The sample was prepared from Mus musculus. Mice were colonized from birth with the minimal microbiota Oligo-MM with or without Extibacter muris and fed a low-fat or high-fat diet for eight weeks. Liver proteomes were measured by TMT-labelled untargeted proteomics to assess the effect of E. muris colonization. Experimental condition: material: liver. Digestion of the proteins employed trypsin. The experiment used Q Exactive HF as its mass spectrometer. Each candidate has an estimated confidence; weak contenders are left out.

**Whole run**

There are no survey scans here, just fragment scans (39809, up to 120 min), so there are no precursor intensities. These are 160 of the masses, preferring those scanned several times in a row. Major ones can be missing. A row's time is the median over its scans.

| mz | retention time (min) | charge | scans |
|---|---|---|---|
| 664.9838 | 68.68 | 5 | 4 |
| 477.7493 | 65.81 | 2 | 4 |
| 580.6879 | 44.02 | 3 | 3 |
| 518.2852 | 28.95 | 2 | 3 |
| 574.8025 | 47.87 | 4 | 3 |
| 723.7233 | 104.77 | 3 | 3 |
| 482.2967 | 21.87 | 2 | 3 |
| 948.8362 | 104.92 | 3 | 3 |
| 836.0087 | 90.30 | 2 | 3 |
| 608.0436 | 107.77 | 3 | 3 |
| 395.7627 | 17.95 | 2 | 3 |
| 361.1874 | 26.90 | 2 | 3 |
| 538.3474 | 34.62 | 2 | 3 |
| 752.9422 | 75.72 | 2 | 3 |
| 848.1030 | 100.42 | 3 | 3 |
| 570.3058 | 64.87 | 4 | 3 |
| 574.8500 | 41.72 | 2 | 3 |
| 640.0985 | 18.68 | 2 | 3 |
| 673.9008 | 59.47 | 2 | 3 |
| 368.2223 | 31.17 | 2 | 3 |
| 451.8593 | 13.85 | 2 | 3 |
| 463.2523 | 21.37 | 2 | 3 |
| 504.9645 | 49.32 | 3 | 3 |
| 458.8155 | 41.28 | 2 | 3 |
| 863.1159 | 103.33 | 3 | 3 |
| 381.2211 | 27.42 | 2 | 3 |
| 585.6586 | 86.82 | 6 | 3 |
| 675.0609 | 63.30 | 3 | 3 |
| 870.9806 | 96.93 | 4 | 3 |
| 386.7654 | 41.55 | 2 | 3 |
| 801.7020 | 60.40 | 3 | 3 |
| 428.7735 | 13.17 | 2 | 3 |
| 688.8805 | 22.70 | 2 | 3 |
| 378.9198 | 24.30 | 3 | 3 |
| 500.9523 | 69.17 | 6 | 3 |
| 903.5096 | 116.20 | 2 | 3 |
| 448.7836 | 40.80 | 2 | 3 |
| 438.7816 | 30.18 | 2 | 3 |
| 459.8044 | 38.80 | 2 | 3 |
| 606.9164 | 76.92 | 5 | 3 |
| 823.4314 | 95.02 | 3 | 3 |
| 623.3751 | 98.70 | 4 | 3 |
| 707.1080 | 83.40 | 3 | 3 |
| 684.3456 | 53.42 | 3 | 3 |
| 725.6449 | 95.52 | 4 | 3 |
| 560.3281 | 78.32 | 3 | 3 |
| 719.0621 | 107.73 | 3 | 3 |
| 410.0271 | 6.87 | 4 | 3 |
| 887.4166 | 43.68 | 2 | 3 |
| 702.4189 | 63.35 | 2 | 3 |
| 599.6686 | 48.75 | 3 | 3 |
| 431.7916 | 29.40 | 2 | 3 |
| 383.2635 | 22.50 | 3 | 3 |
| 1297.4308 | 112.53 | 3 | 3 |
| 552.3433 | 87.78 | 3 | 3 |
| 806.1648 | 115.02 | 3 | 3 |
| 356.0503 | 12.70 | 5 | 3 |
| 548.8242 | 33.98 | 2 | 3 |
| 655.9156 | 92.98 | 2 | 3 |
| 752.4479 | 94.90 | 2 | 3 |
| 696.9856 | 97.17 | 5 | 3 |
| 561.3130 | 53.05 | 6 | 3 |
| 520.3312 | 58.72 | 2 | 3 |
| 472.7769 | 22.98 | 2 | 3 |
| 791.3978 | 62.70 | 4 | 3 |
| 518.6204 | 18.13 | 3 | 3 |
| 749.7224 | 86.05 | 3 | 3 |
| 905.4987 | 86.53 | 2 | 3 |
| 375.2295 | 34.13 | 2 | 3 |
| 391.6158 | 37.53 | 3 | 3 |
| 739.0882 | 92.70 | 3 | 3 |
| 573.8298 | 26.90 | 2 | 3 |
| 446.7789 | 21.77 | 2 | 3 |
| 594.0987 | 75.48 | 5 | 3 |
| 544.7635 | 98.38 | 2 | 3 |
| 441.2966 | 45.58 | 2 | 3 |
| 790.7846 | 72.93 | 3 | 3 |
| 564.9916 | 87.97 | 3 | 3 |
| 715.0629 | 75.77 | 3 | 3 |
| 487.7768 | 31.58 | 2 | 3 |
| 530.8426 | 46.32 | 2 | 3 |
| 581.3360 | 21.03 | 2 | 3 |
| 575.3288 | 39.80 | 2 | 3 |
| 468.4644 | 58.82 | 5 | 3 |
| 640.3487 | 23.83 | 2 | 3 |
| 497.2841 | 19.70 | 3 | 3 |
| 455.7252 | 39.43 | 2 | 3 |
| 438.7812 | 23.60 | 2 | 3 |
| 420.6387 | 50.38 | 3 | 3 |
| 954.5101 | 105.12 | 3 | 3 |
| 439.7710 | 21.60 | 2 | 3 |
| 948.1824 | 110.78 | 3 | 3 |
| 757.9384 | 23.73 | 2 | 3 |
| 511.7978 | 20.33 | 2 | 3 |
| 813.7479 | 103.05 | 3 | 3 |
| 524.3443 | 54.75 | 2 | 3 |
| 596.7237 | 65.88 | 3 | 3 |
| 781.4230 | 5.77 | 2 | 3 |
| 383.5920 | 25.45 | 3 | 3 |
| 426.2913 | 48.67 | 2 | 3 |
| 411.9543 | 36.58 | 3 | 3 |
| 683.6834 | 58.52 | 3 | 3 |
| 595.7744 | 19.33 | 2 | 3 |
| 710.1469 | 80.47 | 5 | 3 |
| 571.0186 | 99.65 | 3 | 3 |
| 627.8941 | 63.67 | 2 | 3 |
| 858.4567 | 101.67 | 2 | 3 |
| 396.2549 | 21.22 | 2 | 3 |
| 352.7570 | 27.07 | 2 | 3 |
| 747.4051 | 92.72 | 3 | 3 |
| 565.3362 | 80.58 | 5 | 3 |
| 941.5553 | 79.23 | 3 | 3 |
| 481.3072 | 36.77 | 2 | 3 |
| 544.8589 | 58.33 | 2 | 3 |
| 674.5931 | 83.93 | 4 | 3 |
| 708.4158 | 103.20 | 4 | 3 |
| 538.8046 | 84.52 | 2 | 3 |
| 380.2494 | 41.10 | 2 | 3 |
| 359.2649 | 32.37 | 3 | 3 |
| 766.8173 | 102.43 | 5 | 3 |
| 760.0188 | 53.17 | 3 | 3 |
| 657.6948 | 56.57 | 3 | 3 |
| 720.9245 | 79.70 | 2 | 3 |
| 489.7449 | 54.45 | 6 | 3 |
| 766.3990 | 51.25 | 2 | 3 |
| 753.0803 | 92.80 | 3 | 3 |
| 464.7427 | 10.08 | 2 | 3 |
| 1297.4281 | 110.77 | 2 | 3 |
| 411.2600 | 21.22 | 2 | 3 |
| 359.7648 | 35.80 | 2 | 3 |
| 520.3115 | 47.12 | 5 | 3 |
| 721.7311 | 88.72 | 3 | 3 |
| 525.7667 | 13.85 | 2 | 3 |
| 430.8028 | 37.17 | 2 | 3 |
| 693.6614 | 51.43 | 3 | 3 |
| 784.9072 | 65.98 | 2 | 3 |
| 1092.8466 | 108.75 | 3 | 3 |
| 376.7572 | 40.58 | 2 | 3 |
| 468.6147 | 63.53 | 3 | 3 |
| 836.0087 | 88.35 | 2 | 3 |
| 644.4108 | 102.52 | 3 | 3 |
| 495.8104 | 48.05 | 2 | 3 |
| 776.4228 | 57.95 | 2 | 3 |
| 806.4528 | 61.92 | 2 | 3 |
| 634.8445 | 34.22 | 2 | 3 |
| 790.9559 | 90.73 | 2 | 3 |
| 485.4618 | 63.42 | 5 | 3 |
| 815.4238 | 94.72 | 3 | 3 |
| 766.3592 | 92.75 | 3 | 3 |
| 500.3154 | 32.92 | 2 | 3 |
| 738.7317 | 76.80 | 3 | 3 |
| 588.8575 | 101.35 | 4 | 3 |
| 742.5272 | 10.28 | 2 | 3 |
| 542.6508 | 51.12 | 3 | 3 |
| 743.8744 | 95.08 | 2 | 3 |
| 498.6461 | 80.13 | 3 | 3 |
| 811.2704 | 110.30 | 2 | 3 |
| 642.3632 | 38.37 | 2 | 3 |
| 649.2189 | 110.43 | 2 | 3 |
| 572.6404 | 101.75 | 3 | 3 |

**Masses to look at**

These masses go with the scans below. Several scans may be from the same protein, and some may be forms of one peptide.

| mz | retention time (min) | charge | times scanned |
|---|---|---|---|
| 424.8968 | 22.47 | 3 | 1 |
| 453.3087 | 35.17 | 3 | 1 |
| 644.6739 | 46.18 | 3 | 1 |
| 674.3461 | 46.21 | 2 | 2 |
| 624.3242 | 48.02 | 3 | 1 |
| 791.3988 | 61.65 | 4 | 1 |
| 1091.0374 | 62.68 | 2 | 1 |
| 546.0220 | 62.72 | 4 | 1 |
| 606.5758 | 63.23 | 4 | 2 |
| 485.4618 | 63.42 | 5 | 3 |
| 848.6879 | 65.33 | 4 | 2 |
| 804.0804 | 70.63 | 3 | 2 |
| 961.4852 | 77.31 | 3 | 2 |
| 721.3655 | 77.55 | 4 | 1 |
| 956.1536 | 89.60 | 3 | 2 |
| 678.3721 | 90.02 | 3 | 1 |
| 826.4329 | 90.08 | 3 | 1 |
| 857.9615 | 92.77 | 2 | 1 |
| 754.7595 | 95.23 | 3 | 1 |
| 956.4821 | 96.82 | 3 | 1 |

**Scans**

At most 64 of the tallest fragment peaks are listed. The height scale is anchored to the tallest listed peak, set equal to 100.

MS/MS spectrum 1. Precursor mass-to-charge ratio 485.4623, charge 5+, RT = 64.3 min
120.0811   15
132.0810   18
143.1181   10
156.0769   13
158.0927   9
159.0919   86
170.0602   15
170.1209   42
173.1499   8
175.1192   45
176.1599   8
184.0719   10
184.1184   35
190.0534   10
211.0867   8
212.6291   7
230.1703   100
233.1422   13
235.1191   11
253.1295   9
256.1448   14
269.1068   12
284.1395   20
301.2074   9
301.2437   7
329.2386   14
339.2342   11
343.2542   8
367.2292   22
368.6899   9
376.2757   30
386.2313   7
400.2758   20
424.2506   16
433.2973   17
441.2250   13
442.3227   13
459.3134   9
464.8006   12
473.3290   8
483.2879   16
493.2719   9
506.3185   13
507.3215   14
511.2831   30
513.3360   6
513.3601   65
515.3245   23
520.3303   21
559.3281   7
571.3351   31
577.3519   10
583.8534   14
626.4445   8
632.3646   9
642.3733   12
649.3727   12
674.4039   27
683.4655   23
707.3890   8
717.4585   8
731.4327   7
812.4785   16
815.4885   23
Ranked matches: {"(tmt)-HGSWGSGLDMHTK(tmt)PWIR": "99%"}
Ion assignments: 158.0927 (y_1-17), 159.0919 (imm W), 175.1192 (y_1), 184.1184 (b_1^2), 212.6291 (b_2^2), 230.1703 (whole tag), 256.1448 (b_3^2), 339.2342 (a_1), 367.2292 (b_1), 368.6899 (b_5-18^2), 424.2506 (b_2), 464.8006 (y_5^2), 483.2879 (a_3), 493.2719 (b_3-18), 506.3185 (y_6-18^2), 511.2831 (b_3), 515.3245 (y_6^2), 571.3351 (y_4), 583.8534 (y_7^2), 649.3727 (y_8^2)

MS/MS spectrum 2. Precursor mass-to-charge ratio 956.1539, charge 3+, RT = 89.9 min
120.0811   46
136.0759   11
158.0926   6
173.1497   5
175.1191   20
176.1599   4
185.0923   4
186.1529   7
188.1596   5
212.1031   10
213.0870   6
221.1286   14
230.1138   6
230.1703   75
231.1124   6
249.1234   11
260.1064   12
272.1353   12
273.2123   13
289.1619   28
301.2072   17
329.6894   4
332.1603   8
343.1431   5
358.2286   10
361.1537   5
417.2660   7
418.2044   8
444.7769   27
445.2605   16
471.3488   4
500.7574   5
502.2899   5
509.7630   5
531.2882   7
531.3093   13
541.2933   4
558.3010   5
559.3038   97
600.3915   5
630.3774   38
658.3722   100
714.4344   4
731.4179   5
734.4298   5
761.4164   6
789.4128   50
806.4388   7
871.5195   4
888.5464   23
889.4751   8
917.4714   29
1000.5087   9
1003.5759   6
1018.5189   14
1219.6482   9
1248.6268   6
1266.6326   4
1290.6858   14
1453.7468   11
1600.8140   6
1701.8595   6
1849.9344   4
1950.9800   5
Ranked matches: {"(tmt)-AGSNVMQTFTFYASEDK(tmt)LENR": "99%"}
Ion assignments: 120.0811 (imm F), 136.0759 (imm Y), 158.0926 (y_1-17), 175.1191 (y_1), 212.1031 (QT-18 internal), 221.1286 (TF-28 internal), 230.1138 (QT internal), 230.1703 (whole tag), 231.1124 (TF-18 internal), 249.1234 (TF internal), 260.1064 (MQ internal), 272.1353 (y_2-17), 273.2123 (a_1), 289.1619 (y_2), 301.2072 (b_1), 343.1431 (MQT-18 internal), 358.2286 (b_2), 361.1537 (MQT internal), 417.2660 (a_3), 418.2044 (y_3), 444.7769 (y_5^2), 445.2605 (b_3), 471.3488 (K(tmt)L internal), 502.2899 (y_6^2), 531.2882 (y_4), 531.3093 (a_4), 541.2933 (b_4-18), 558.3010 (y_7-17^2), 559.3038 (b_4), 600.3915 (K(tmt)LE internal), 630.3774 (a_5), 658.3722 (b_5), 714.4344 (K(tmt)LEN internal), 761.4164 (a_6), 789.4128 (b_6), 871.5195 (y_5-17), 888.5464 (y_5), 889.4751 (a_7), 917.4714 (b_7), 1000.5087 (b_8-18), 1003.5759 (y_6), 1018.5189 (b_8), 1219.6482 (y_8), 1248.6268 (b_10-18), 1266.6326 (b_10), 1290.6858 (y_9), 1453.7468 (y_10), 1600.8140 (y_11), 1701.8595 (y_12)

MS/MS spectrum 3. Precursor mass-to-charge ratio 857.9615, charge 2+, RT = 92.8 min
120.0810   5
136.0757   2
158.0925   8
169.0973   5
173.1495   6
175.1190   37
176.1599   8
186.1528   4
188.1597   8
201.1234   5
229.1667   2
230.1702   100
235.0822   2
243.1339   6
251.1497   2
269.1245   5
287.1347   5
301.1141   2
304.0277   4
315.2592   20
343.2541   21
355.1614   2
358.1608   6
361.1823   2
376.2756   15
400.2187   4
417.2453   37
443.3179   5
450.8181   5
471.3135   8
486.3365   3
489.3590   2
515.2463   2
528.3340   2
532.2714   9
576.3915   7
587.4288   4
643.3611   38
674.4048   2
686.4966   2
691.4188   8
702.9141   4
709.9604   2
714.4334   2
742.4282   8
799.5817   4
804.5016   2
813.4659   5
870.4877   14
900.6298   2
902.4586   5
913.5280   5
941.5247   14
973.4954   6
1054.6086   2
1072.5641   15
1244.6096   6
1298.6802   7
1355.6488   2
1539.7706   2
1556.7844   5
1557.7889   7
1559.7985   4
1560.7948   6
Ranked matches: {"(tmt)-LQGDVAGALEDLER": "99%"}
Ion assignments: 158.0925 (y_1-17), 175.1190 (y_1), 230.1702 (whole tag), 243.1339 (LE internal), 287.1347 (y_2-17), 301.1141 (QGD internal), 315.2592 (a_1), 343.2541 (b_1), 358.1608 (LED internal), 400.2187 (y_3-17), 417.2453 (y_3), 443.3179 (a_2), 471.3135 (b_2), 515.2463 (y_4-17), 528.3340 (b_3), 532.2714 (y_4), 643.3611 (b_4), 714.4334 (a_5), 742.4282 (b_5), 813.4659 (b_6), 870.4877 (b_7), 902.4586 (y_8), 913.5280 (a_8), 941.5247 (b_8), 973.4954 (y_9), 1054.6086 (b_9), 1072.5641 (y_10), 1244.6096 (y_12), 1298.6802 (b_11), 1355.6488 (y_13-17)
Apparently also in the isolation window: (tmt)-K(tmt)VITAFNDGLNHLDSLK(tmt)/3 at m/z 858.17, with 376.2756 (y_1), 489.3590 (y_2), 576.3915 (y_3), 686.4966 (b_2), 691.4188 (y_4), 799.5817 (b_3), 804.5016 (y_5), 900.6298 (b_4)

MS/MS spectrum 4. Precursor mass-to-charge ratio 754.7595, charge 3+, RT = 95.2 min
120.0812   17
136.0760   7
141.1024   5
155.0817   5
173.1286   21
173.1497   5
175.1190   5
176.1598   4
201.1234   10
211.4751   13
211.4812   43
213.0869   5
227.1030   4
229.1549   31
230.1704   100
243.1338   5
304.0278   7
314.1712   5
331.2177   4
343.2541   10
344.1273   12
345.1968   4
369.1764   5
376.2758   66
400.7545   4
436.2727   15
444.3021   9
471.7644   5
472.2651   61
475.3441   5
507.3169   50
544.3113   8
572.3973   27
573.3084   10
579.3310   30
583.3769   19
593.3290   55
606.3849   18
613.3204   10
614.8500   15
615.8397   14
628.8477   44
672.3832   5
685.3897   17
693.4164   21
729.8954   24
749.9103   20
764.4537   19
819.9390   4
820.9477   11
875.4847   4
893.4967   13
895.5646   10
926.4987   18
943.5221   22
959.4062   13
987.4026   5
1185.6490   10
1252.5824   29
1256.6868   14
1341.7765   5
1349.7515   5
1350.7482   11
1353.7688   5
Ranked matches: {"(tmt)-TIRPMDIEAIEASVMK(tmt)": "99%"}
Ion assignments: 230.1704 (whole tag), 243.1338 (IE internal), 314.1712 (IEA internal), 331.2177 (b_1), 344.1273 (PMD internal), 376.2758 (y_1), 444.3021 (b_2), 472.2651 (b_6^2), 507.3169 (y_2), 583.3769 (b_3-17), 593.3290 (b_8^2), 606.3849 (y_3), 628.8477 (b_9^2), 685.3897 (b_10^2), 693.4164 (y_4), 749.9103 (b_11^2), 764.4537 (y_5), 819.9390 (b_13-18^2), 875.4847 (y_6-18), 893.4967 (y_6), 926.4987 (b_6-17), 943.5221 (b_6), 1185.6490 (b_8), 1256.6868 (b_9)

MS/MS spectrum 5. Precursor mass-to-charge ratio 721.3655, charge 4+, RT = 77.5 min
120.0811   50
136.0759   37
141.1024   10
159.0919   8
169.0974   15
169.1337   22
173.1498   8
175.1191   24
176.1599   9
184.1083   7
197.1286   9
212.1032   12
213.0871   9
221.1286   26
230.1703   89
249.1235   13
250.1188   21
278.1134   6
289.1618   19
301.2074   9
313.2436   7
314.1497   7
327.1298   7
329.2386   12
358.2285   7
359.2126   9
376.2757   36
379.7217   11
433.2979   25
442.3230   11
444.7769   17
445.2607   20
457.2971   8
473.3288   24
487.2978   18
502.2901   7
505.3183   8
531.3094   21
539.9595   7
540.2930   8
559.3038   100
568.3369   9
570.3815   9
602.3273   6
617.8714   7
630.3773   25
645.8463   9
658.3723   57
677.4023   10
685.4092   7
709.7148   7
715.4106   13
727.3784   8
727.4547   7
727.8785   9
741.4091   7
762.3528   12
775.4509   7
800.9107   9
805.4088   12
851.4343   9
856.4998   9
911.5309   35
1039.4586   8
Relative to scan 2, this peptide measures about 15.99 Da heavier. Recurring here: that scan's b_2, b_3, b_4, b_5, y_1, y_2, y_5^2 and y_6^2. Shifted by that mass: scan 2's b_6 to 805.4088.
Ranked matches: {"(tmt)-AGSNVM(ox)QTFTFYASEDK(tmt)LENR": "99%"}
Ion assignments: 120.0811 (imm F), 136.0759 (imm Y), 175.1191 (y_1), 230.1703 (whole tag), 289.1618 (y_2), 301.2074 (b_1), 358.2285 (b_2), 444.7769 (y_5^2), 445.2607 (b_3), 502.2901 (y_6^2), 531.3094 (a_4), 559.3038 (b_4), 630.3773 (a_5), 645.8463 (y_9^2), 658.3723 (b_5), 727.3784 (y_10^2), 727.8785 (y_10^2 13C), 741.4091 (b_6-64), 800.9107 (y_11^2), 805.4088 (b_6), 851.4343 (y_12^2)

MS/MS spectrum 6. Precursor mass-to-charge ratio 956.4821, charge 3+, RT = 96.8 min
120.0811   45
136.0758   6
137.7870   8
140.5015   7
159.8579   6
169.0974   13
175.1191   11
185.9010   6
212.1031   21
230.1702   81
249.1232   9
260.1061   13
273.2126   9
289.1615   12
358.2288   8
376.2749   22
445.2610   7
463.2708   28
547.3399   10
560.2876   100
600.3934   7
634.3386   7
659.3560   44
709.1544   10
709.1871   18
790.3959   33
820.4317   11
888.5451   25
Compared with scan 2, the neutral mass is about 0.98 Da heavier. Recurring here: that scan's b_2, b_3, y_1, y_2 and y_5. Moved by the same mass: scan 2's b_4 to 560.2876, b_5 to 659.3560, b_6 to 790.3959.
Ranked matches: {"(tmt)-AGSN(deam)VMQTFTFYASEDK(tmt)LENR": "90%"}
Ion assignments: 120.0811 (imm F), 136.0758 (imm Y), 175.1191 (y_1), 230.1702 (whole tag), 249.1232 (TF internal), 260.1061 (MQ internal), 273.2126 (a_1), 289.1615 (y_2), 358.2288 (b_2), 445.2610 (b_3), 560.2876 (b_4), 600.3934 (K(tmt)LE internal), 659.3560 (b_5), 790.3959 (b_6), 888.5451 (y_5)

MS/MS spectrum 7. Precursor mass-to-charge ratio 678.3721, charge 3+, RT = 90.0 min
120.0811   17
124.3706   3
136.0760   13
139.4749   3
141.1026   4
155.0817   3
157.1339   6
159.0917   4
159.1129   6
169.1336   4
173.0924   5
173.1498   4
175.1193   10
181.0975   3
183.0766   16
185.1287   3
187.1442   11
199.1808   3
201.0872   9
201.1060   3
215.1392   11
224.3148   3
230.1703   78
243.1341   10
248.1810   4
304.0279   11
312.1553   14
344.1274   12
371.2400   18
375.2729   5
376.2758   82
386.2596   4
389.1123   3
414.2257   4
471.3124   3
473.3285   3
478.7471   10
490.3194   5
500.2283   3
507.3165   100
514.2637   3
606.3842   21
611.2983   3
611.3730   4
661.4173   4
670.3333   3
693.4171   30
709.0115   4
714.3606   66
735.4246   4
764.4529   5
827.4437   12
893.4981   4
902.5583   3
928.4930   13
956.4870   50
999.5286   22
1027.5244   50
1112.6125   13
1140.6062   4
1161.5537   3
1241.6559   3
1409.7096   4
Against scan 4, the neutral mass is about 229.16 Da lighter. Shared peaks include scan 4's y_1, y_2, y_3, y_4, y_5 and y_6. Shifted by that mass, divided by the ion's charge: that scan's b_2 to 215.1392, b_6 to 714.3606, b_8 to 956.4870, b_8^2 to 478.7471, b_9 to 1027.5244.
Ranked matches: {"TIRPMDIEAIEASVMK(tmt)": "99%"}
Ion assignments: 157.1339 (AI-28 internal), 173.0924 (EA-28 internal), 183.0766 (EA-18 internal), 185.1287 (AI internal), 187.1442 (a_2), 201.0872 (EA internal), 215.1392 (b_2), 230.1703 (whole tag), 243.1341 (IE internal), 344.1274 (PMD internal), 371.2400 (b_3), 376.2758 (y_1), 414.2257 (b_7^2), 478.7471 (b_8^2), 500.2283 (RPMD internal), 507.3165 (y_2), 514.2637 (b_9^2), 606.3842 (y_3), 693.4171 (y_4), 714.3606 (b_6), 764.4529 (y_5), 827.4437 (b_7), 893.4981 (y_6), 928.4930 (a_8), 956.4870 (b_8), 999.5286 (a_9), 1027.5244 (b_9), 1112.6125 (a_10), 1140.6062 (b_10), 1409.7096 (b_13-18)

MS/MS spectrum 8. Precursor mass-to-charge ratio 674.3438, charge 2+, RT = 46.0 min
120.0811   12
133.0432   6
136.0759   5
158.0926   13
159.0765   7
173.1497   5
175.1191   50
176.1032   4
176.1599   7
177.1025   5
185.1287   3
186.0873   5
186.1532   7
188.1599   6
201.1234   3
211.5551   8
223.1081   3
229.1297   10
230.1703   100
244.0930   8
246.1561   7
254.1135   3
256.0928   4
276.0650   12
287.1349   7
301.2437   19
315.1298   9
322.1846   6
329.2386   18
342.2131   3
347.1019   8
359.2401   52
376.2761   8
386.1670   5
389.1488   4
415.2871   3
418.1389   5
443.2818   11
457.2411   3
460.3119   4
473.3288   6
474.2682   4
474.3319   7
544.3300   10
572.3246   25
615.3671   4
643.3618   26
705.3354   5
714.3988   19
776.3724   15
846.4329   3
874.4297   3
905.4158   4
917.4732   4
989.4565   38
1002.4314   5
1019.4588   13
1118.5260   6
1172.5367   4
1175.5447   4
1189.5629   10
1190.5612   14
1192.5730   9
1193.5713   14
Ranked matches: {"(tmt)-VNEAAC(cam)DIAR": "90%"}
Ion assignments: 133.0432 (imm C(cam)), 158.0926 (y_1-17), 175.1191 (y_1), 185.1287 (IA internal), 229.1297 (y_2-17), 230.1703 (whole tag), 244.0930 (NE internal), 246.1561 (y_2), 276.0650 (C(cam)D internal), 301.2437 (a_1), 315.1298 (NEA internal), 329.2386 (b_1), 342.2131 (y_3-17), 347.1019 (AC(cam)D internal), 359.2401 (y_3), 386.1670 (NEAA internal), 389.1488 (C(cam)DI internal), 415.2871 (a_2), 418.1389 (AAC(cam)D internal), 443.2818 (b_2), 457.2411 (y_4-17), 474.2682 (y_4), 544.3300 (a_3), 572.3246 (b_3), 615.3671 (a_4), 643.3618 (b_4), 705.3354 (y_6), 714.3988 (b_5), 776.3724 (y_7), 846.4329 (a_6), 874.4297 (b_6), 905.4158 (y_8), 989.4565 (b_7), 1002.4314 (y_9-17), 1019.4588 (y_9)

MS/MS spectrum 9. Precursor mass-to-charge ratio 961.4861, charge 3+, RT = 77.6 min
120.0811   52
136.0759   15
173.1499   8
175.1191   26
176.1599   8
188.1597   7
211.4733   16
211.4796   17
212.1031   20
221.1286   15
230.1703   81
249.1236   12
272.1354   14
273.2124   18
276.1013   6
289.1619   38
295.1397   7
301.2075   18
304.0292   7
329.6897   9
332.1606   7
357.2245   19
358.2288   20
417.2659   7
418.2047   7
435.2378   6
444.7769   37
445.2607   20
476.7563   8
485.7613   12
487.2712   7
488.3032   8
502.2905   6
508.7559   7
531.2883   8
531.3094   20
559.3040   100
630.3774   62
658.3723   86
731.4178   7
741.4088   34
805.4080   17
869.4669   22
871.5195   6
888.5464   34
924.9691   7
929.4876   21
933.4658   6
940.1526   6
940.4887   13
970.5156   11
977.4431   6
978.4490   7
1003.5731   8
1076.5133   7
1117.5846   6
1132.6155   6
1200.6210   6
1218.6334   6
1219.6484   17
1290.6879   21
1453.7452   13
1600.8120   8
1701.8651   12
Same neutral mass as scan 5, in a different charge state and at about the same time. Recurring here: that scan's b_3, b_4, b_5, b_6, y_1, y_2, y_5^2 and y_6^2.
Ranked matches: {"(tmt)-AGSNVM(ox)QTFTFYASEDK(tmt)LENR": "99%"}
Ion assignments: 120.0811 (imm F), 136.0759 (imm Y), 175.1191 (y_1), 221.1286 (TF-28 internal), 230.1703 (whole tag), 249.1236 (TF internal), 272.1354 (y_2-17), 273.2124 (a_1), 276.1013 (M(ox)Q internal), 289.1619 (y_2), 301.2075 (b_1), 358.2288 (b_2), 417.2659 (a_3), 418.2047 (y_3), 444.7769 (y_5^2), 445.2607 (b_3), 502.2905 (y_6^2), 531.2883 (y_4), 531.3094 (a_4), 559.3040 (b_4), 630.3774 (a_5), 658.3723 (b_5), 741.4088 (b_6-64), 805.4080 (b_6), 869.4669 (b_7-64), 871.5195 (y_5-17), 888.5464 (y_5), 924.9691 (y_13^2), 933.4658 (b_7), 940.1526 (parent-64^3), 940.4887 (parent-64^3 13C), 970.5156 (b_8-64), 1003.5731 (y_6), 1117.5846 (b_9-64), 1132.6155 (y_7), 1218.6334 (b_10-64), 1219.6484 (y_8), 1290.6879 (y_9), 1453.7452 (y_10), 1600.8120 (y_11), 1701.8651 (y_12)

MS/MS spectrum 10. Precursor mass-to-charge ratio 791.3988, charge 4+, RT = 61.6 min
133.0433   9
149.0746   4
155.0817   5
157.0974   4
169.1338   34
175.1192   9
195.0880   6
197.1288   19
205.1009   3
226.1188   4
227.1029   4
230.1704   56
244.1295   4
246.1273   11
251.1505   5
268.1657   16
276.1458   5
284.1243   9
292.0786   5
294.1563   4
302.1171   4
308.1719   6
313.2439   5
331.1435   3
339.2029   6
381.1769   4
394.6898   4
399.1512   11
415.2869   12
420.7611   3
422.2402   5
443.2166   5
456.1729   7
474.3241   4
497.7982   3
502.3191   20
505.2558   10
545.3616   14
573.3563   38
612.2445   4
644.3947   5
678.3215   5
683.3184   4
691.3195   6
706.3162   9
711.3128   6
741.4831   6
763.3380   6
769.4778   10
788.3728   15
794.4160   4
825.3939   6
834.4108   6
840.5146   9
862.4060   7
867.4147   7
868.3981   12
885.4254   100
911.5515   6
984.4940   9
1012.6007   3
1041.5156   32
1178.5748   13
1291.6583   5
Ranked matches: {"ASGK(tmt)PVAATMC(cam)IGPEGDLHGVPPGEC(cam)AVR": "99%"}
Ion assignments: 133.0433 (imm C(cam)), 155.0817 (GP internal), 157.0974 (GV internal), 169.1338 (PV-28 internal), 175.1192 (y_1), 195.0880 (HG internal), 197.1288 (PV internal), 226.1188 (AAT-18 internal), 227.1029 (PE internal), 230.1704 (whole tag), 244.1295 (AAT internal), 251.1505 (LH internal), 268.1657 (PVA internal), 284.1243 (GPE internal), 292.0786 (MC(cam) internal), 294.1563 (HGV internal), 308.1719 (LHG internal), 331.1435 (C(cam)IG internal), 339.2029 (PVAA internal), 381.1769 (PPGE internal), 394.6898 (y_7^2), 399.1512 (PEGD internal), 415.2869 (GK(tmt) internal), 420.7611 (b_7^2), 443.2166 (y_8^2), 497.7982 (b_9-18^2), 502.3191 (SGK(tmt) internal), 505.2558 (y_4), 545.3616 (a_4), 573.3563 (b_4), 612.2445 (PPGEC(cam)A internal), 691.3195 (y_6), 741.4831 (a_6), 769.4778 (b_6), 788.3728 (y_7), 840.5146 (b_7), 867.4147 (y_8-18), 868.3981 (y_8-17), 885.4254 (y_8), 911.5515 (b_8), 984.4940 (y_9), 1012.6007 (b_9), 1041.5156 (y_10), 1178.5748 (y_11), 1291.6583 (y_12)

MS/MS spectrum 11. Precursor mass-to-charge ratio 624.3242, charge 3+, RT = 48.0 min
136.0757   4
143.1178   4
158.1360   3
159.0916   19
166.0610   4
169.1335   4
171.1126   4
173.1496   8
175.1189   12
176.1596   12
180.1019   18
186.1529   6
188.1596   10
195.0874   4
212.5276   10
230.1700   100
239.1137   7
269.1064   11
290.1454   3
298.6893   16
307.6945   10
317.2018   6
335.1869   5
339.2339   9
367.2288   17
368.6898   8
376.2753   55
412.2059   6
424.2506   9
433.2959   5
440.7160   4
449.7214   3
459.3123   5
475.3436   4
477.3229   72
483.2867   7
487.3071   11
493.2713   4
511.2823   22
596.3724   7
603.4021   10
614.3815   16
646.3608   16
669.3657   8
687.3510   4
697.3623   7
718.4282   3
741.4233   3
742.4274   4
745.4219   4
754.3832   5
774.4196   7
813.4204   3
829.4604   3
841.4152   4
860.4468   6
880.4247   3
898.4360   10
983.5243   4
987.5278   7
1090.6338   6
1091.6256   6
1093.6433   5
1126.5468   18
Relative to scan 1, the neutral mass is about 552.32 Da lighter. Recurring here: that scan's b_1, b_2 and b_3. Shifted by that mass, divided by the ion's charge: that scan's y_7^2 to 307.6945 (y_3^2 here).
Ranked matches: {"(tmt)-HGSWGSGLDMHTK(tmt)": "99%"}
Ion assignments: 143.1178 (GL-28 internal), 159.0916 (imm W), 171.1126 (GL internal), 230.1700 (whole tag), 239.1137 (HT internal), 269.1064 (MH internal), 298.6893 (y_3-18^2), 307.6945 (y_3^2), 339.2339 (a_1), 367.2288 (b_1), 368.6898 (b_5-18^2), 376.2753 (y_1), 412.2059 (b_6-18^2), 424.2506 (b_2), 440.7160 (b_7-18^2), 449.7214 (b_7^2), 459.3123 (y_2-18), 477.3229 (y_2), 483.2867 (a_3), 493.2713 (b_3-18), 511.2823 (b_3), 596.3724 (y_3-18), 614.3815 (y_3), 669.3657 (a_4), 697.3623 (b_4), 745.4219 (y_4), 754.3832 (b_5), 813.4204 (a_6), 841.4152 (b_6), 860.4468 (y_5), 880.4247 (b_7-18), 898.4360 (b_7), 1126.5468 (b_9)

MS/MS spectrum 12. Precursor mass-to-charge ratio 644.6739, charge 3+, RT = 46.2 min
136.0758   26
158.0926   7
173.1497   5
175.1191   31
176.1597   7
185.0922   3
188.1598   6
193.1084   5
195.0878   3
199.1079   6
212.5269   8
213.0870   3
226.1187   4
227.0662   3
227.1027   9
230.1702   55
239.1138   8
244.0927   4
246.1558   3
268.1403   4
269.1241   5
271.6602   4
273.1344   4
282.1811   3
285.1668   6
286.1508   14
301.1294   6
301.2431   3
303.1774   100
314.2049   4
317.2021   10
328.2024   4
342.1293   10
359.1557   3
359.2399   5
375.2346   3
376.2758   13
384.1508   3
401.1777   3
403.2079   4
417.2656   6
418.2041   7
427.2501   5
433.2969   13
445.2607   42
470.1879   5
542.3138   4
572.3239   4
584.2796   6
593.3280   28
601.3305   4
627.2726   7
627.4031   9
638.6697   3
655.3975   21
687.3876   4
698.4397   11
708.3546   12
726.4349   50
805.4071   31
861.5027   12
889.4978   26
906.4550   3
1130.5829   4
Ranked matches: {"(tmt)-SQPLAYHTPDC(cam)GK(tmt)": "99%"}
Ion assignments: 136.0758 (imm Y), 185.0922 (PD-28 internal), 199.1079 (TP internal), 213.0870 (PD internal), 226.1187 (QP internal), 230.1702 (whole tag), 239.1138 (HT internal), 273.1344 (YH-28 internal), 282.1811 (PLA internal), 301.1294 (YH internal), 317.2021 (b_1), 376.2758 (y_1), 403.2079 (y_5^2), 417.2656 (a_2), 427.2501 (b_2-18), 433.2969 (y_2), 445.2607 (b_2), 542.3138 (b_3), 593.3280 (y_3), 627.4031 (a_4), 638.6697 (parent-18^3), 655.3975 (b_4), 698.4397 (a_5), 708.3546 (y_4), 726.4349 (b_5), 805.4071 (y_5), 861.5027 (a_6), 889.4978 (b_6), 906.4550 (y_6)

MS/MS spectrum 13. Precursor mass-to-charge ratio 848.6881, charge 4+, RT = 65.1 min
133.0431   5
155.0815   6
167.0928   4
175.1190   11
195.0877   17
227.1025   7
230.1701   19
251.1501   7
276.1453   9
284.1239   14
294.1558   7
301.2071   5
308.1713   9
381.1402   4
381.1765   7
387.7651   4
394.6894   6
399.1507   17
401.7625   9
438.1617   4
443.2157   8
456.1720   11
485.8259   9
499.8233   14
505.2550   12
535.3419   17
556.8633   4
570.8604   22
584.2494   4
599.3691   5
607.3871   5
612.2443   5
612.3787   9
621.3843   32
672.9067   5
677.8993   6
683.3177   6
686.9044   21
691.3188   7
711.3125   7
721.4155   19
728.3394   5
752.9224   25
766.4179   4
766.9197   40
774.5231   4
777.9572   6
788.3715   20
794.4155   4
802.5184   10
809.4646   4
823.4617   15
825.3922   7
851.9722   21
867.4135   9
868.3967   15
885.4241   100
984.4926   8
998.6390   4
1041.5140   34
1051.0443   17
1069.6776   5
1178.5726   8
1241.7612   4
Relative to scan 10, this peptide measures about 229.16 Da heavier. The peaks in common include scan 10's y_6, y_7, y_7^2, y_8, y_8^2, y_9, y_10 and y_11. Moved by the same mass, divided by the ion's charge: that scan's b_4 to 802.5184, b_6 to 998.6390, b_7 to 1069.6776, b_7^2 to 535.3419, b_9 to 1241.7612.
Ranked matches: {"(tmt)-ASGK(tmt)PVAATMC(cam)IGPEGDLHGVPPGEC(cam)AVR": "99%"}
Ion assignments: 133.0431 (imm C(cam)), 155.0815 (GP internal), 167.0928 (HG-28 internal), 175.1190 (y_1), 195.0877 (HG internal), 227.1025 (PE internal), 230.1701 (whole tag), 251.1501 (LH internal), 284.1239 (GPE internal), 294.1558 (HGV internal), 301.2071 (b_1), 308.1713 (LHG internal), 381.1765 (PPGE internal), 394.6894 (y_7^2), 399.1507 (PEGD internal), 401.7625 (b_4^2), 443.2157 (y_8^2), 499.8233 (b_6^2), 505.2550 (y_4), 535.3419 (b_7^2), 570.8604 (b_8^2), 599.3691 (SGK(tmt)P internal), 612.2443 (PPGEC(cam)A internal), 612.3787 (b_9-18^2), 621.3843 (b_9^2), 677.8993 (b_10-18^2), 686.9044 (b_10^2), 691.3188 (y_6), 766.9197 (b_11^2), 774.5231 (a_4), 788.3715 (y_7), 802.5184 (b_4), 823.4617 (b_12^2), 851.9722 (b_13^2), 867.4135 (y_8-18), 868.3967 (y_8-17), 885.4241 (y_8), 984.4926 (y_9), 998.6390 (b_6), 1041.5140 (y_10), 1051.0443 (b_17^2), 1069.6776 (b_7), 1178.5726 (y_11), 1241.7612 (b_9)

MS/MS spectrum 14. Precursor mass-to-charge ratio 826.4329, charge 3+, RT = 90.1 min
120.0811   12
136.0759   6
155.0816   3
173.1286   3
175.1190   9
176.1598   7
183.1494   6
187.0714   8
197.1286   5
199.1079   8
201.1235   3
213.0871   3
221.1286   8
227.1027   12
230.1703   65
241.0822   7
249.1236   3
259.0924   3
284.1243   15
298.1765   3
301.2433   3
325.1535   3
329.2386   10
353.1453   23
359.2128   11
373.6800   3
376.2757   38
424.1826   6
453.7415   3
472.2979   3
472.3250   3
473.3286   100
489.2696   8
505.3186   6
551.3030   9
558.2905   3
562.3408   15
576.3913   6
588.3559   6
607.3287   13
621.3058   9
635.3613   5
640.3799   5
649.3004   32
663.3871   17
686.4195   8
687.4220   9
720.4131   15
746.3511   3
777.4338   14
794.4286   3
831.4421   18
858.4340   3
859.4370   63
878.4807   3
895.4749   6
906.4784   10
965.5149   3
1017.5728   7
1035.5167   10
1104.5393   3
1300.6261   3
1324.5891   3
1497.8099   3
Ranked matches: {"(tmt)-VC(cam)C(cam)PLPEGSALVTFEDPK(tmt)": "99%"}
Ion assignments: 120.0811 (imm F), 173.1286 (VT-28 internal), 187.0714 (EG internal), 199.1079 (PE-28 internal), 201.1235 (VT internal), 213.0871 (DP internal), 221.1286 (TF-28 internal), 227.1027 (PE internal), 230.1703 (whole tag), 249.1236 (TF internal), 284.1243 (PEG internal), 301.2433 (a_1), 329.2386 (b_1), 376.2757 (y_1), 473.3286 (y_2), 489.2696 (b_2), 588.3559 (y_3), 621.3058 (a_3), 649.3004 (b_3), 746.3511 (b_4), 831.4421 (a_5), 859.4370 (b_5), 906.4784 (y_15-17^2), 965.5149 (y_6), 1300.6261 (b_10)

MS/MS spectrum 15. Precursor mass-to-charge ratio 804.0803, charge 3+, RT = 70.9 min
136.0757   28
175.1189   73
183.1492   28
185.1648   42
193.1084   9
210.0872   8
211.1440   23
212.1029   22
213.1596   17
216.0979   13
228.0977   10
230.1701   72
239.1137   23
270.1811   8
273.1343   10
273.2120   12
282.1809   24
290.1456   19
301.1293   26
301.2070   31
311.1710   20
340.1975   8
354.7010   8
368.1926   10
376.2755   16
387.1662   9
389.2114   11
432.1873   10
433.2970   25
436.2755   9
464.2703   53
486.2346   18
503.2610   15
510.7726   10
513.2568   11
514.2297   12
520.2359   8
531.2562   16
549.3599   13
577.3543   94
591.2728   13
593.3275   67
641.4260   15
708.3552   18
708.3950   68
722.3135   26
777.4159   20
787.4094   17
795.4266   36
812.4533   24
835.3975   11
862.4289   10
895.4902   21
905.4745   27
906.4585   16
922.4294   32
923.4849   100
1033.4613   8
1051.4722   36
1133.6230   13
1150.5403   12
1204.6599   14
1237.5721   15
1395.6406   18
Compared with scan 12, the neutral mass is about 478.22 Da heavier. The peaks in common include scan 12's y_1, y_2, y_3, y_4 and y_6. Shifted by that mass: that scan's b_1 to 795.4266 (b_5 here), b_2 to 923.4849 (b_6 here), b_4 to 1133.6230 (b_8 here), b_5 to 1204.6599 (b_9 here).
Ranked matches: {"(tmt)-AYLMSQPLAYHTPDC(cam)GK(tmt)": "99%"}
Ion assignments: 136.0757 (imm Y), 183.1492 (PL-28 internal), 211.1440 (PL internal), 216.0979 (SQ internal), 230.1701 (whole tag), 239.1137 (HT internal), 273.1343 (YH-28 internal), 273.2120 (a_1), 282.1809 (PLA internal), 301.1293 (YH internal), 301.2070 (b_1), 376.2755 (y_1), 433.2970 (y_2), 436.2755 (a_2), 464.2703 (b_2), 513.2568 (y_7-18^2), 549.3599 (a_3), 577.3543 (b_3), 593.3275 (y_3), 708.3552 (y_4), 708.3950 (b_4), 777.4159 (b_5-18), 795.4266 (b_5), 895.4902 (a_6), 905.4745 (b_6-18), 906.4585 (y_6), 923.4849 (b_6), 1133.6230 (b_8), 1204.6599 (b_9)

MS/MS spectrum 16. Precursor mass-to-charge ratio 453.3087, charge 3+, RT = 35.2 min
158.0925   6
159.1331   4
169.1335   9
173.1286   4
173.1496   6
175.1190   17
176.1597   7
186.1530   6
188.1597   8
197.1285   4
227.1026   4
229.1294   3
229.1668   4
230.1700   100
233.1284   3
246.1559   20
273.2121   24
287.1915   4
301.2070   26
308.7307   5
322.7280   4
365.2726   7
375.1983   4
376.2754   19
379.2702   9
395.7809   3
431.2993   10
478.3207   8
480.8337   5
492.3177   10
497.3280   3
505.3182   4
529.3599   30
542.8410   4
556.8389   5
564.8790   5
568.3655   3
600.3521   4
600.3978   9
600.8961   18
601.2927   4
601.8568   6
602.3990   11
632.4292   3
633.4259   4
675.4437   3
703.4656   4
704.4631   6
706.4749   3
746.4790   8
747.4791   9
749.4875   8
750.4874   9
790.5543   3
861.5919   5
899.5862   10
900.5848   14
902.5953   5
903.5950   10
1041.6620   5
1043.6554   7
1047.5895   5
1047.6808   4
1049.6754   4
Ranked matches: {"(tmt)-APVAGK(tmt)K(tmt)": "98%"}
Ion assignments: 230.1700 (whole tag), 273.2121 (a_1), 301.2070 (b_1), 376.2754 (y_1), 395.7809 (y_3^2), 431.2993 (y_4^2), 480.8337 (y_5^2), 497.3280 (b_3), 529.3599 (y_6^2), 568.3655 (b_4), 790.5543 (y_3), 861.5919 (y_4)

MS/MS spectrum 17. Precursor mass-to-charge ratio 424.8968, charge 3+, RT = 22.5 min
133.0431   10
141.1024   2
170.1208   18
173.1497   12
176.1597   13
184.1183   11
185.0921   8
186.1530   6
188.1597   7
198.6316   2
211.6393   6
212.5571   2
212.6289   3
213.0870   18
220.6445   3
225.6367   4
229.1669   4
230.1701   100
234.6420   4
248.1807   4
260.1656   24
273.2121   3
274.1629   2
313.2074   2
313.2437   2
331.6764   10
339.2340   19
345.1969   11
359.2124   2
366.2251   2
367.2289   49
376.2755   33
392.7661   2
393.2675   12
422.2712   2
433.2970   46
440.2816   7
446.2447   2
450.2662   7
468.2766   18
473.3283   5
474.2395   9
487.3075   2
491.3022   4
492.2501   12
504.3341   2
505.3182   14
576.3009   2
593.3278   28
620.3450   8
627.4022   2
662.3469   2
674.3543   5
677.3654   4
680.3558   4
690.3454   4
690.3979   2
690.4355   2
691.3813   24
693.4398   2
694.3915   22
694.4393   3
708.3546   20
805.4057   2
Against scan 12, the neutral mass is about 659.33 Da lighter. Shared peaks include scan 12's y_1, y_2, y_3, y_4 and y_5.
Ranked matches: {"(tmt)-HTPDC(cam)GK(tmt)": "99%"}
Ion assignments: 133.0431 (imm C(cam)), 184.1183 (b_1^2), 185.0921 (PD-28 internal), 213.0870 (PD internal), 225.6367 (b_2-18^2), 230.1701 (whole tag), 234.6420 (b_2^2), 274.1629 (b_3-18^2), 331.6764 (b_4-18^2), 339.2340 (a_1), 367.2289 (b_1), 376.2755 (y_1), 433.2970 (y_2), 440.2816 (a_2), 450.2662 (b_2-18), 468.2766 (b_2), 576.3009 (y_3-17), 593.3278 (y_3), 662.3469 (b_4-18), 680.3558 (b_4), 690.3454 (y_4-18), 708.3546 (y_4), 805.4057 (y_5)

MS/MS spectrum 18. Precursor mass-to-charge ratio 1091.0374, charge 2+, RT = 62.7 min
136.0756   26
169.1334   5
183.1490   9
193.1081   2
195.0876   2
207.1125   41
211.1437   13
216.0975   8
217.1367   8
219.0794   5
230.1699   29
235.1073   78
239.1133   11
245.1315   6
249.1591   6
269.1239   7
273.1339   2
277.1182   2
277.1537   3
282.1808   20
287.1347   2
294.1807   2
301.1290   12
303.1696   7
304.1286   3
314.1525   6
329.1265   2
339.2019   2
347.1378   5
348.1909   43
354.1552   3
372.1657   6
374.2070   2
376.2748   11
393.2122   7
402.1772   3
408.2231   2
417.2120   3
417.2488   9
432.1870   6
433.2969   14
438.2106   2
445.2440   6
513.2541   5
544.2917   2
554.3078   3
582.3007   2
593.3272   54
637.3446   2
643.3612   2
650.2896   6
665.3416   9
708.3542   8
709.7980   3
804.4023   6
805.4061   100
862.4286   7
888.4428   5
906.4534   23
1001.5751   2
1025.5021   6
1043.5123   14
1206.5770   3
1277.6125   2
Compared with scan 15, this peptide measures about 229.16 Da lighter. Recurring here: scan 15's y_1, y_2, y_3, y_4 and y_6. Shifted by that mass: that scan's b_2 to 235.1073, b_3 to 348.1909.
Ranked matches: {"AYLMSQPLAYHTPDC(cam)GK(tmt)": "99%"}
Ion assignments: 136.0756 (imm Y), 183.1490 (PL-28 internal), 207.1125 (a_2), 211.1437 (PL internal), 216.0975 (SQ internal), 217.1367 (LM-28 internal), 219.0794 (MS internal), 230.1699 (whole tag), 235.1073 (b_2), 239.1133 (HT internal), 245.1315 (LM internal), 249.1591 (YL-28 internal), 273.1339 (YH-28 internal), 277.1537 (YL internal), 282.1808 (PLA internal), 301.1290 (YH internal), 329.1265 (MSQ-18 internal), 339.2019 (QPL internal), 347.1378 (MSQ internal), 348.1909 (b_3), 372.1657 (AYH internal), 376.2748 (y_1), 402.1772 (YHT internal), 433.2969 (y_2), 445.2440 (PLAY internal), 582.3007 (PLAYH internal), 593.3272 (y_3), 708.3542 (y_4), 805.4061 (y_5), 888.4428 (y_6-18), 906.4534 (y_6), 1025.5021 (y_7-18), 1043.5123 (y_7), 1206.5770 (y_8), 1277.6125 (y_9)

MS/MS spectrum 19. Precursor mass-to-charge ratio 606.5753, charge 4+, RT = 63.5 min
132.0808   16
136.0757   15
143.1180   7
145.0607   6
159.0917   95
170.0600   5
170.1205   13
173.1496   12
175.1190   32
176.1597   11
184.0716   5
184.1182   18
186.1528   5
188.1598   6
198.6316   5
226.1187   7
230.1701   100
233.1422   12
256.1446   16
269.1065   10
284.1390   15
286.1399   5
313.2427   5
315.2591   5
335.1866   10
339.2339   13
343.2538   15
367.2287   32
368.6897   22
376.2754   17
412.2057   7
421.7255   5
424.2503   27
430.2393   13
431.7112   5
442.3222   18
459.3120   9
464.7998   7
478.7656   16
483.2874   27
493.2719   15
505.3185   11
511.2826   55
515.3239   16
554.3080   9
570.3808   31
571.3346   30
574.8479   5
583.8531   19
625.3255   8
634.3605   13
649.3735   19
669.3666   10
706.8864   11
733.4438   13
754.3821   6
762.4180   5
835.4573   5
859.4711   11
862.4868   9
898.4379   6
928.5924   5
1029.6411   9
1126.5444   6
The same neutral mass as scan 1, in a different charge state. Shared peaks include scan 1's b_3, b_3^2, y_1, y_4, y_5^2, y_6^2, y_7^2 and y_8^2.
Ranked matches: {"(tmt)-HGSWGSGLDMHTK(tmt)PWIR": "99%"}
Ion assignments: 145.0607 (GS internal), 159.0917 (imm W), 175.1190 (y_1), 184.1182 (b_1^2), 230.1701 (whole tag), 256.1446 (b_3^2), 269.1065 (MH internal), 284.1390 (PW internal), 286.1399 (GLD internal), 339.2339 (a_1), 367.2287 (b_1), 368.6897 (b_5-18^2), 412.2057 (b_6-18^2), 424.2503 (b_2), 459.3120 (TK(tmt) internal), 464.7998 (y_5^2), 483.2874 (a_3), 493.2719 (b_3-18), 511.2826 (b_3), 515.3239 (y_6^2), 554.3080 (y_4-17), 571.3346 (y_4), 574.8479 (y_7-18^2), 583.8531 (y_7^2), 649.3735 (y_8^2), 706.8864 (y_9^2), 754.3821 (b_5), 835.4573 (y_12^2), 898.4379 (b_7), 928.5924 (y_5), 1029.6411 (y_6), 1126.5444 (b_9)

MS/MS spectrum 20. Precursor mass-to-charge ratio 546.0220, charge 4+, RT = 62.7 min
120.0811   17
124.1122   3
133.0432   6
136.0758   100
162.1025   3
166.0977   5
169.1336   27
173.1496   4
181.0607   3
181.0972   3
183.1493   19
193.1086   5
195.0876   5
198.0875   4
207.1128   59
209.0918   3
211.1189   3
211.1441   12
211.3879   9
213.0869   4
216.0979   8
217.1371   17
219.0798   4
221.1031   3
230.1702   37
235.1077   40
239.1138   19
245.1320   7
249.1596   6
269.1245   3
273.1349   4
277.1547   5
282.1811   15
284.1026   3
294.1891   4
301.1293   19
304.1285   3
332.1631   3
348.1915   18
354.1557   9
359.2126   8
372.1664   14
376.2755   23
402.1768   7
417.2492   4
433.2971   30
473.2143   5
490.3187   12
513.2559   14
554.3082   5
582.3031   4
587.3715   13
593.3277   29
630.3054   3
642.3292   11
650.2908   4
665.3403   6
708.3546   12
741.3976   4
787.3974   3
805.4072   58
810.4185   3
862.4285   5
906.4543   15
Same neutral mass as scan 18, at another charge and at about the same time. Shared peaks include scan 18's b_2, b_3, y_1, y_2, y_3, y_4, y_5 and y_6.
Ranked matches: {"AYLMSQPLAYHTPDC(cam)GK(tmt)": "99%"}
Ion assignments: 133.0432 (imm C(cam)), 136.0758 (imm Y), 183.1493 (PL-28 internal), 198.0875 (SQ-18 internal), 207.1128 (a_2), 211.1189 (HT-28 internal), 211.1441 (PL internal), 213.0869 (PD internal), 216.0979 (SQ internal), 217.1371 (LM-28 internal), 219.0798 (MS internal), 221.1031 (HT-18 internal), 230.1702 (whole tag), 235.1077 (b_2), 239.1138 (HT internal), 245.1320 (LM internal), 249.1596 (YL-28 internal), 273.1349 (YH-28 internal), 277.1547 (YL internal), 282.1811 (PLA internal), 301.1293 (YH internal), 332.1631 (LMS internal), 348.1915 (b_3), 372.1664 (AYH internal), 376.2755 (y_1), 402.1768 (YHT internal), 433.2971 (y_2), 473.2143 (AYHT internal), 513.2559 (y_7-18^2), 582.3031 (PLAYH internal), 593.3277 (y_3), 630.3054 (y_9-18^2), 708.3546 (y_4), 787.3974 (y_5-18), 805.4072 (y_5), 906.4543 (y_6)

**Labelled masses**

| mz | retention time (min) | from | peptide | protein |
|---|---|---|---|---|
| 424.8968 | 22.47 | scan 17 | (tmt)-HTPDC(cam)GK(tmt) | Bhmt (or a close relative) |
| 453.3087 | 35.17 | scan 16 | (tmt)-APVAGK(tmt)K(tmt) | Bhmt |
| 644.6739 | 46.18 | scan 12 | (tmt)-SQPLAYHTPDC(cam)GK(tmt) | Bhmt |
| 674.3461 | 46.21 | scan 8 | (tmt)-VNEAAC(cam)DIAR | Bhmt |
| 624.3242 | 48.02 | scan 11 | (tmt)-HGSWGSGLDMHTK(tmt) | Bhmt |
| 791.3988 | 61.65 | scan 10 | ASGK(tmt)PVAATMC(cam)IGPEGDLHGVPPGEC(cam)AVR | Bhmt |
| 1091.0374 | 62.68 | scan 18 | AYLMSQPLAYHTPDC(cam)GK(tmt) | Bhmt |
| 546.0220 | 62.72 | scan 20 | AYLMSQPLAYHTPDC(cam)GK(tmt) | Bhmt |
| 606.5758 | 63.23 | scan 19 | (tmt)-HGSWGSGLDMHTK(tmt)PWIR | Bhmt |
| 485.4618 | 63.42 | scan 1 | (tmt)-HGSWGSGLDMHTK(tmt)PWIR | Bhmt |
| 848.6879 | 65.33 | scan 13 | (tmt)-ASGK(tmt)PVAATMC(cam)IGPEGDLHGVPPGEC(cam)AVR | Bhmt |
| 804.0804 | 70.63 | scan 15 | (tmt)-AYLMSQPLAYHTPDC(cam)GK(tmt) | Bhmt |
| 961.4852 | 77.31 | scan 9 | (tmt)-AGSNVM(ox)QTFTFYASEDK(tmt)LENR | Bhmt |
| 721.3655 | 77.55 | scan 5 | (tmt)-AGSNVM(ox)QTFTFYASEDK(tmt)LENR | Bhmt |
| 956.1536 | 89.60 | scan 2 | (tmt)-AGSNVMQTFTFYASEDK(tmt)LENR | Bhmt |
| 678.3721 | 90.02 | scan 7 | TIRPMDIEAIEASVMK(tmt) | Pdhb |
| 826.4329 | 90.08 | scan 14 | (tmt)-VC(cam)C(cam)PLPEGSALVTFEDPK(tmt) | Ifi35 |
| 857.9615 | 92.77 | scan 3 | (tmt)-LQGDVAGALEDLER | Ttc36 |
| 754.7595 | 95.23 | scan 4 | (tmt)-TIRPMDIEAIEASVMK(tmt) | Pdhb |
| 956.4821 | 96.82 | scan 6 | (tmt)-AGSN(deam)VMQTFTFYASEDK(tmt)LENR | Bhmt |

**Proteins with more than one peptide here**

- Scans 1, 2, 5, 6, 8, 9, 10, 11, 12, 13, 15, 16, 17, 18, 19 and 20: 9 peptides of Betaine--homocysteine S-methyltransferase 1 (Bhmt, O35490). These scans cover residues 2-8, 66-86, 99-108, 176-204, 242-258 and 328-344 of its 407 residues. 1 of the peptides could also come from a close relative.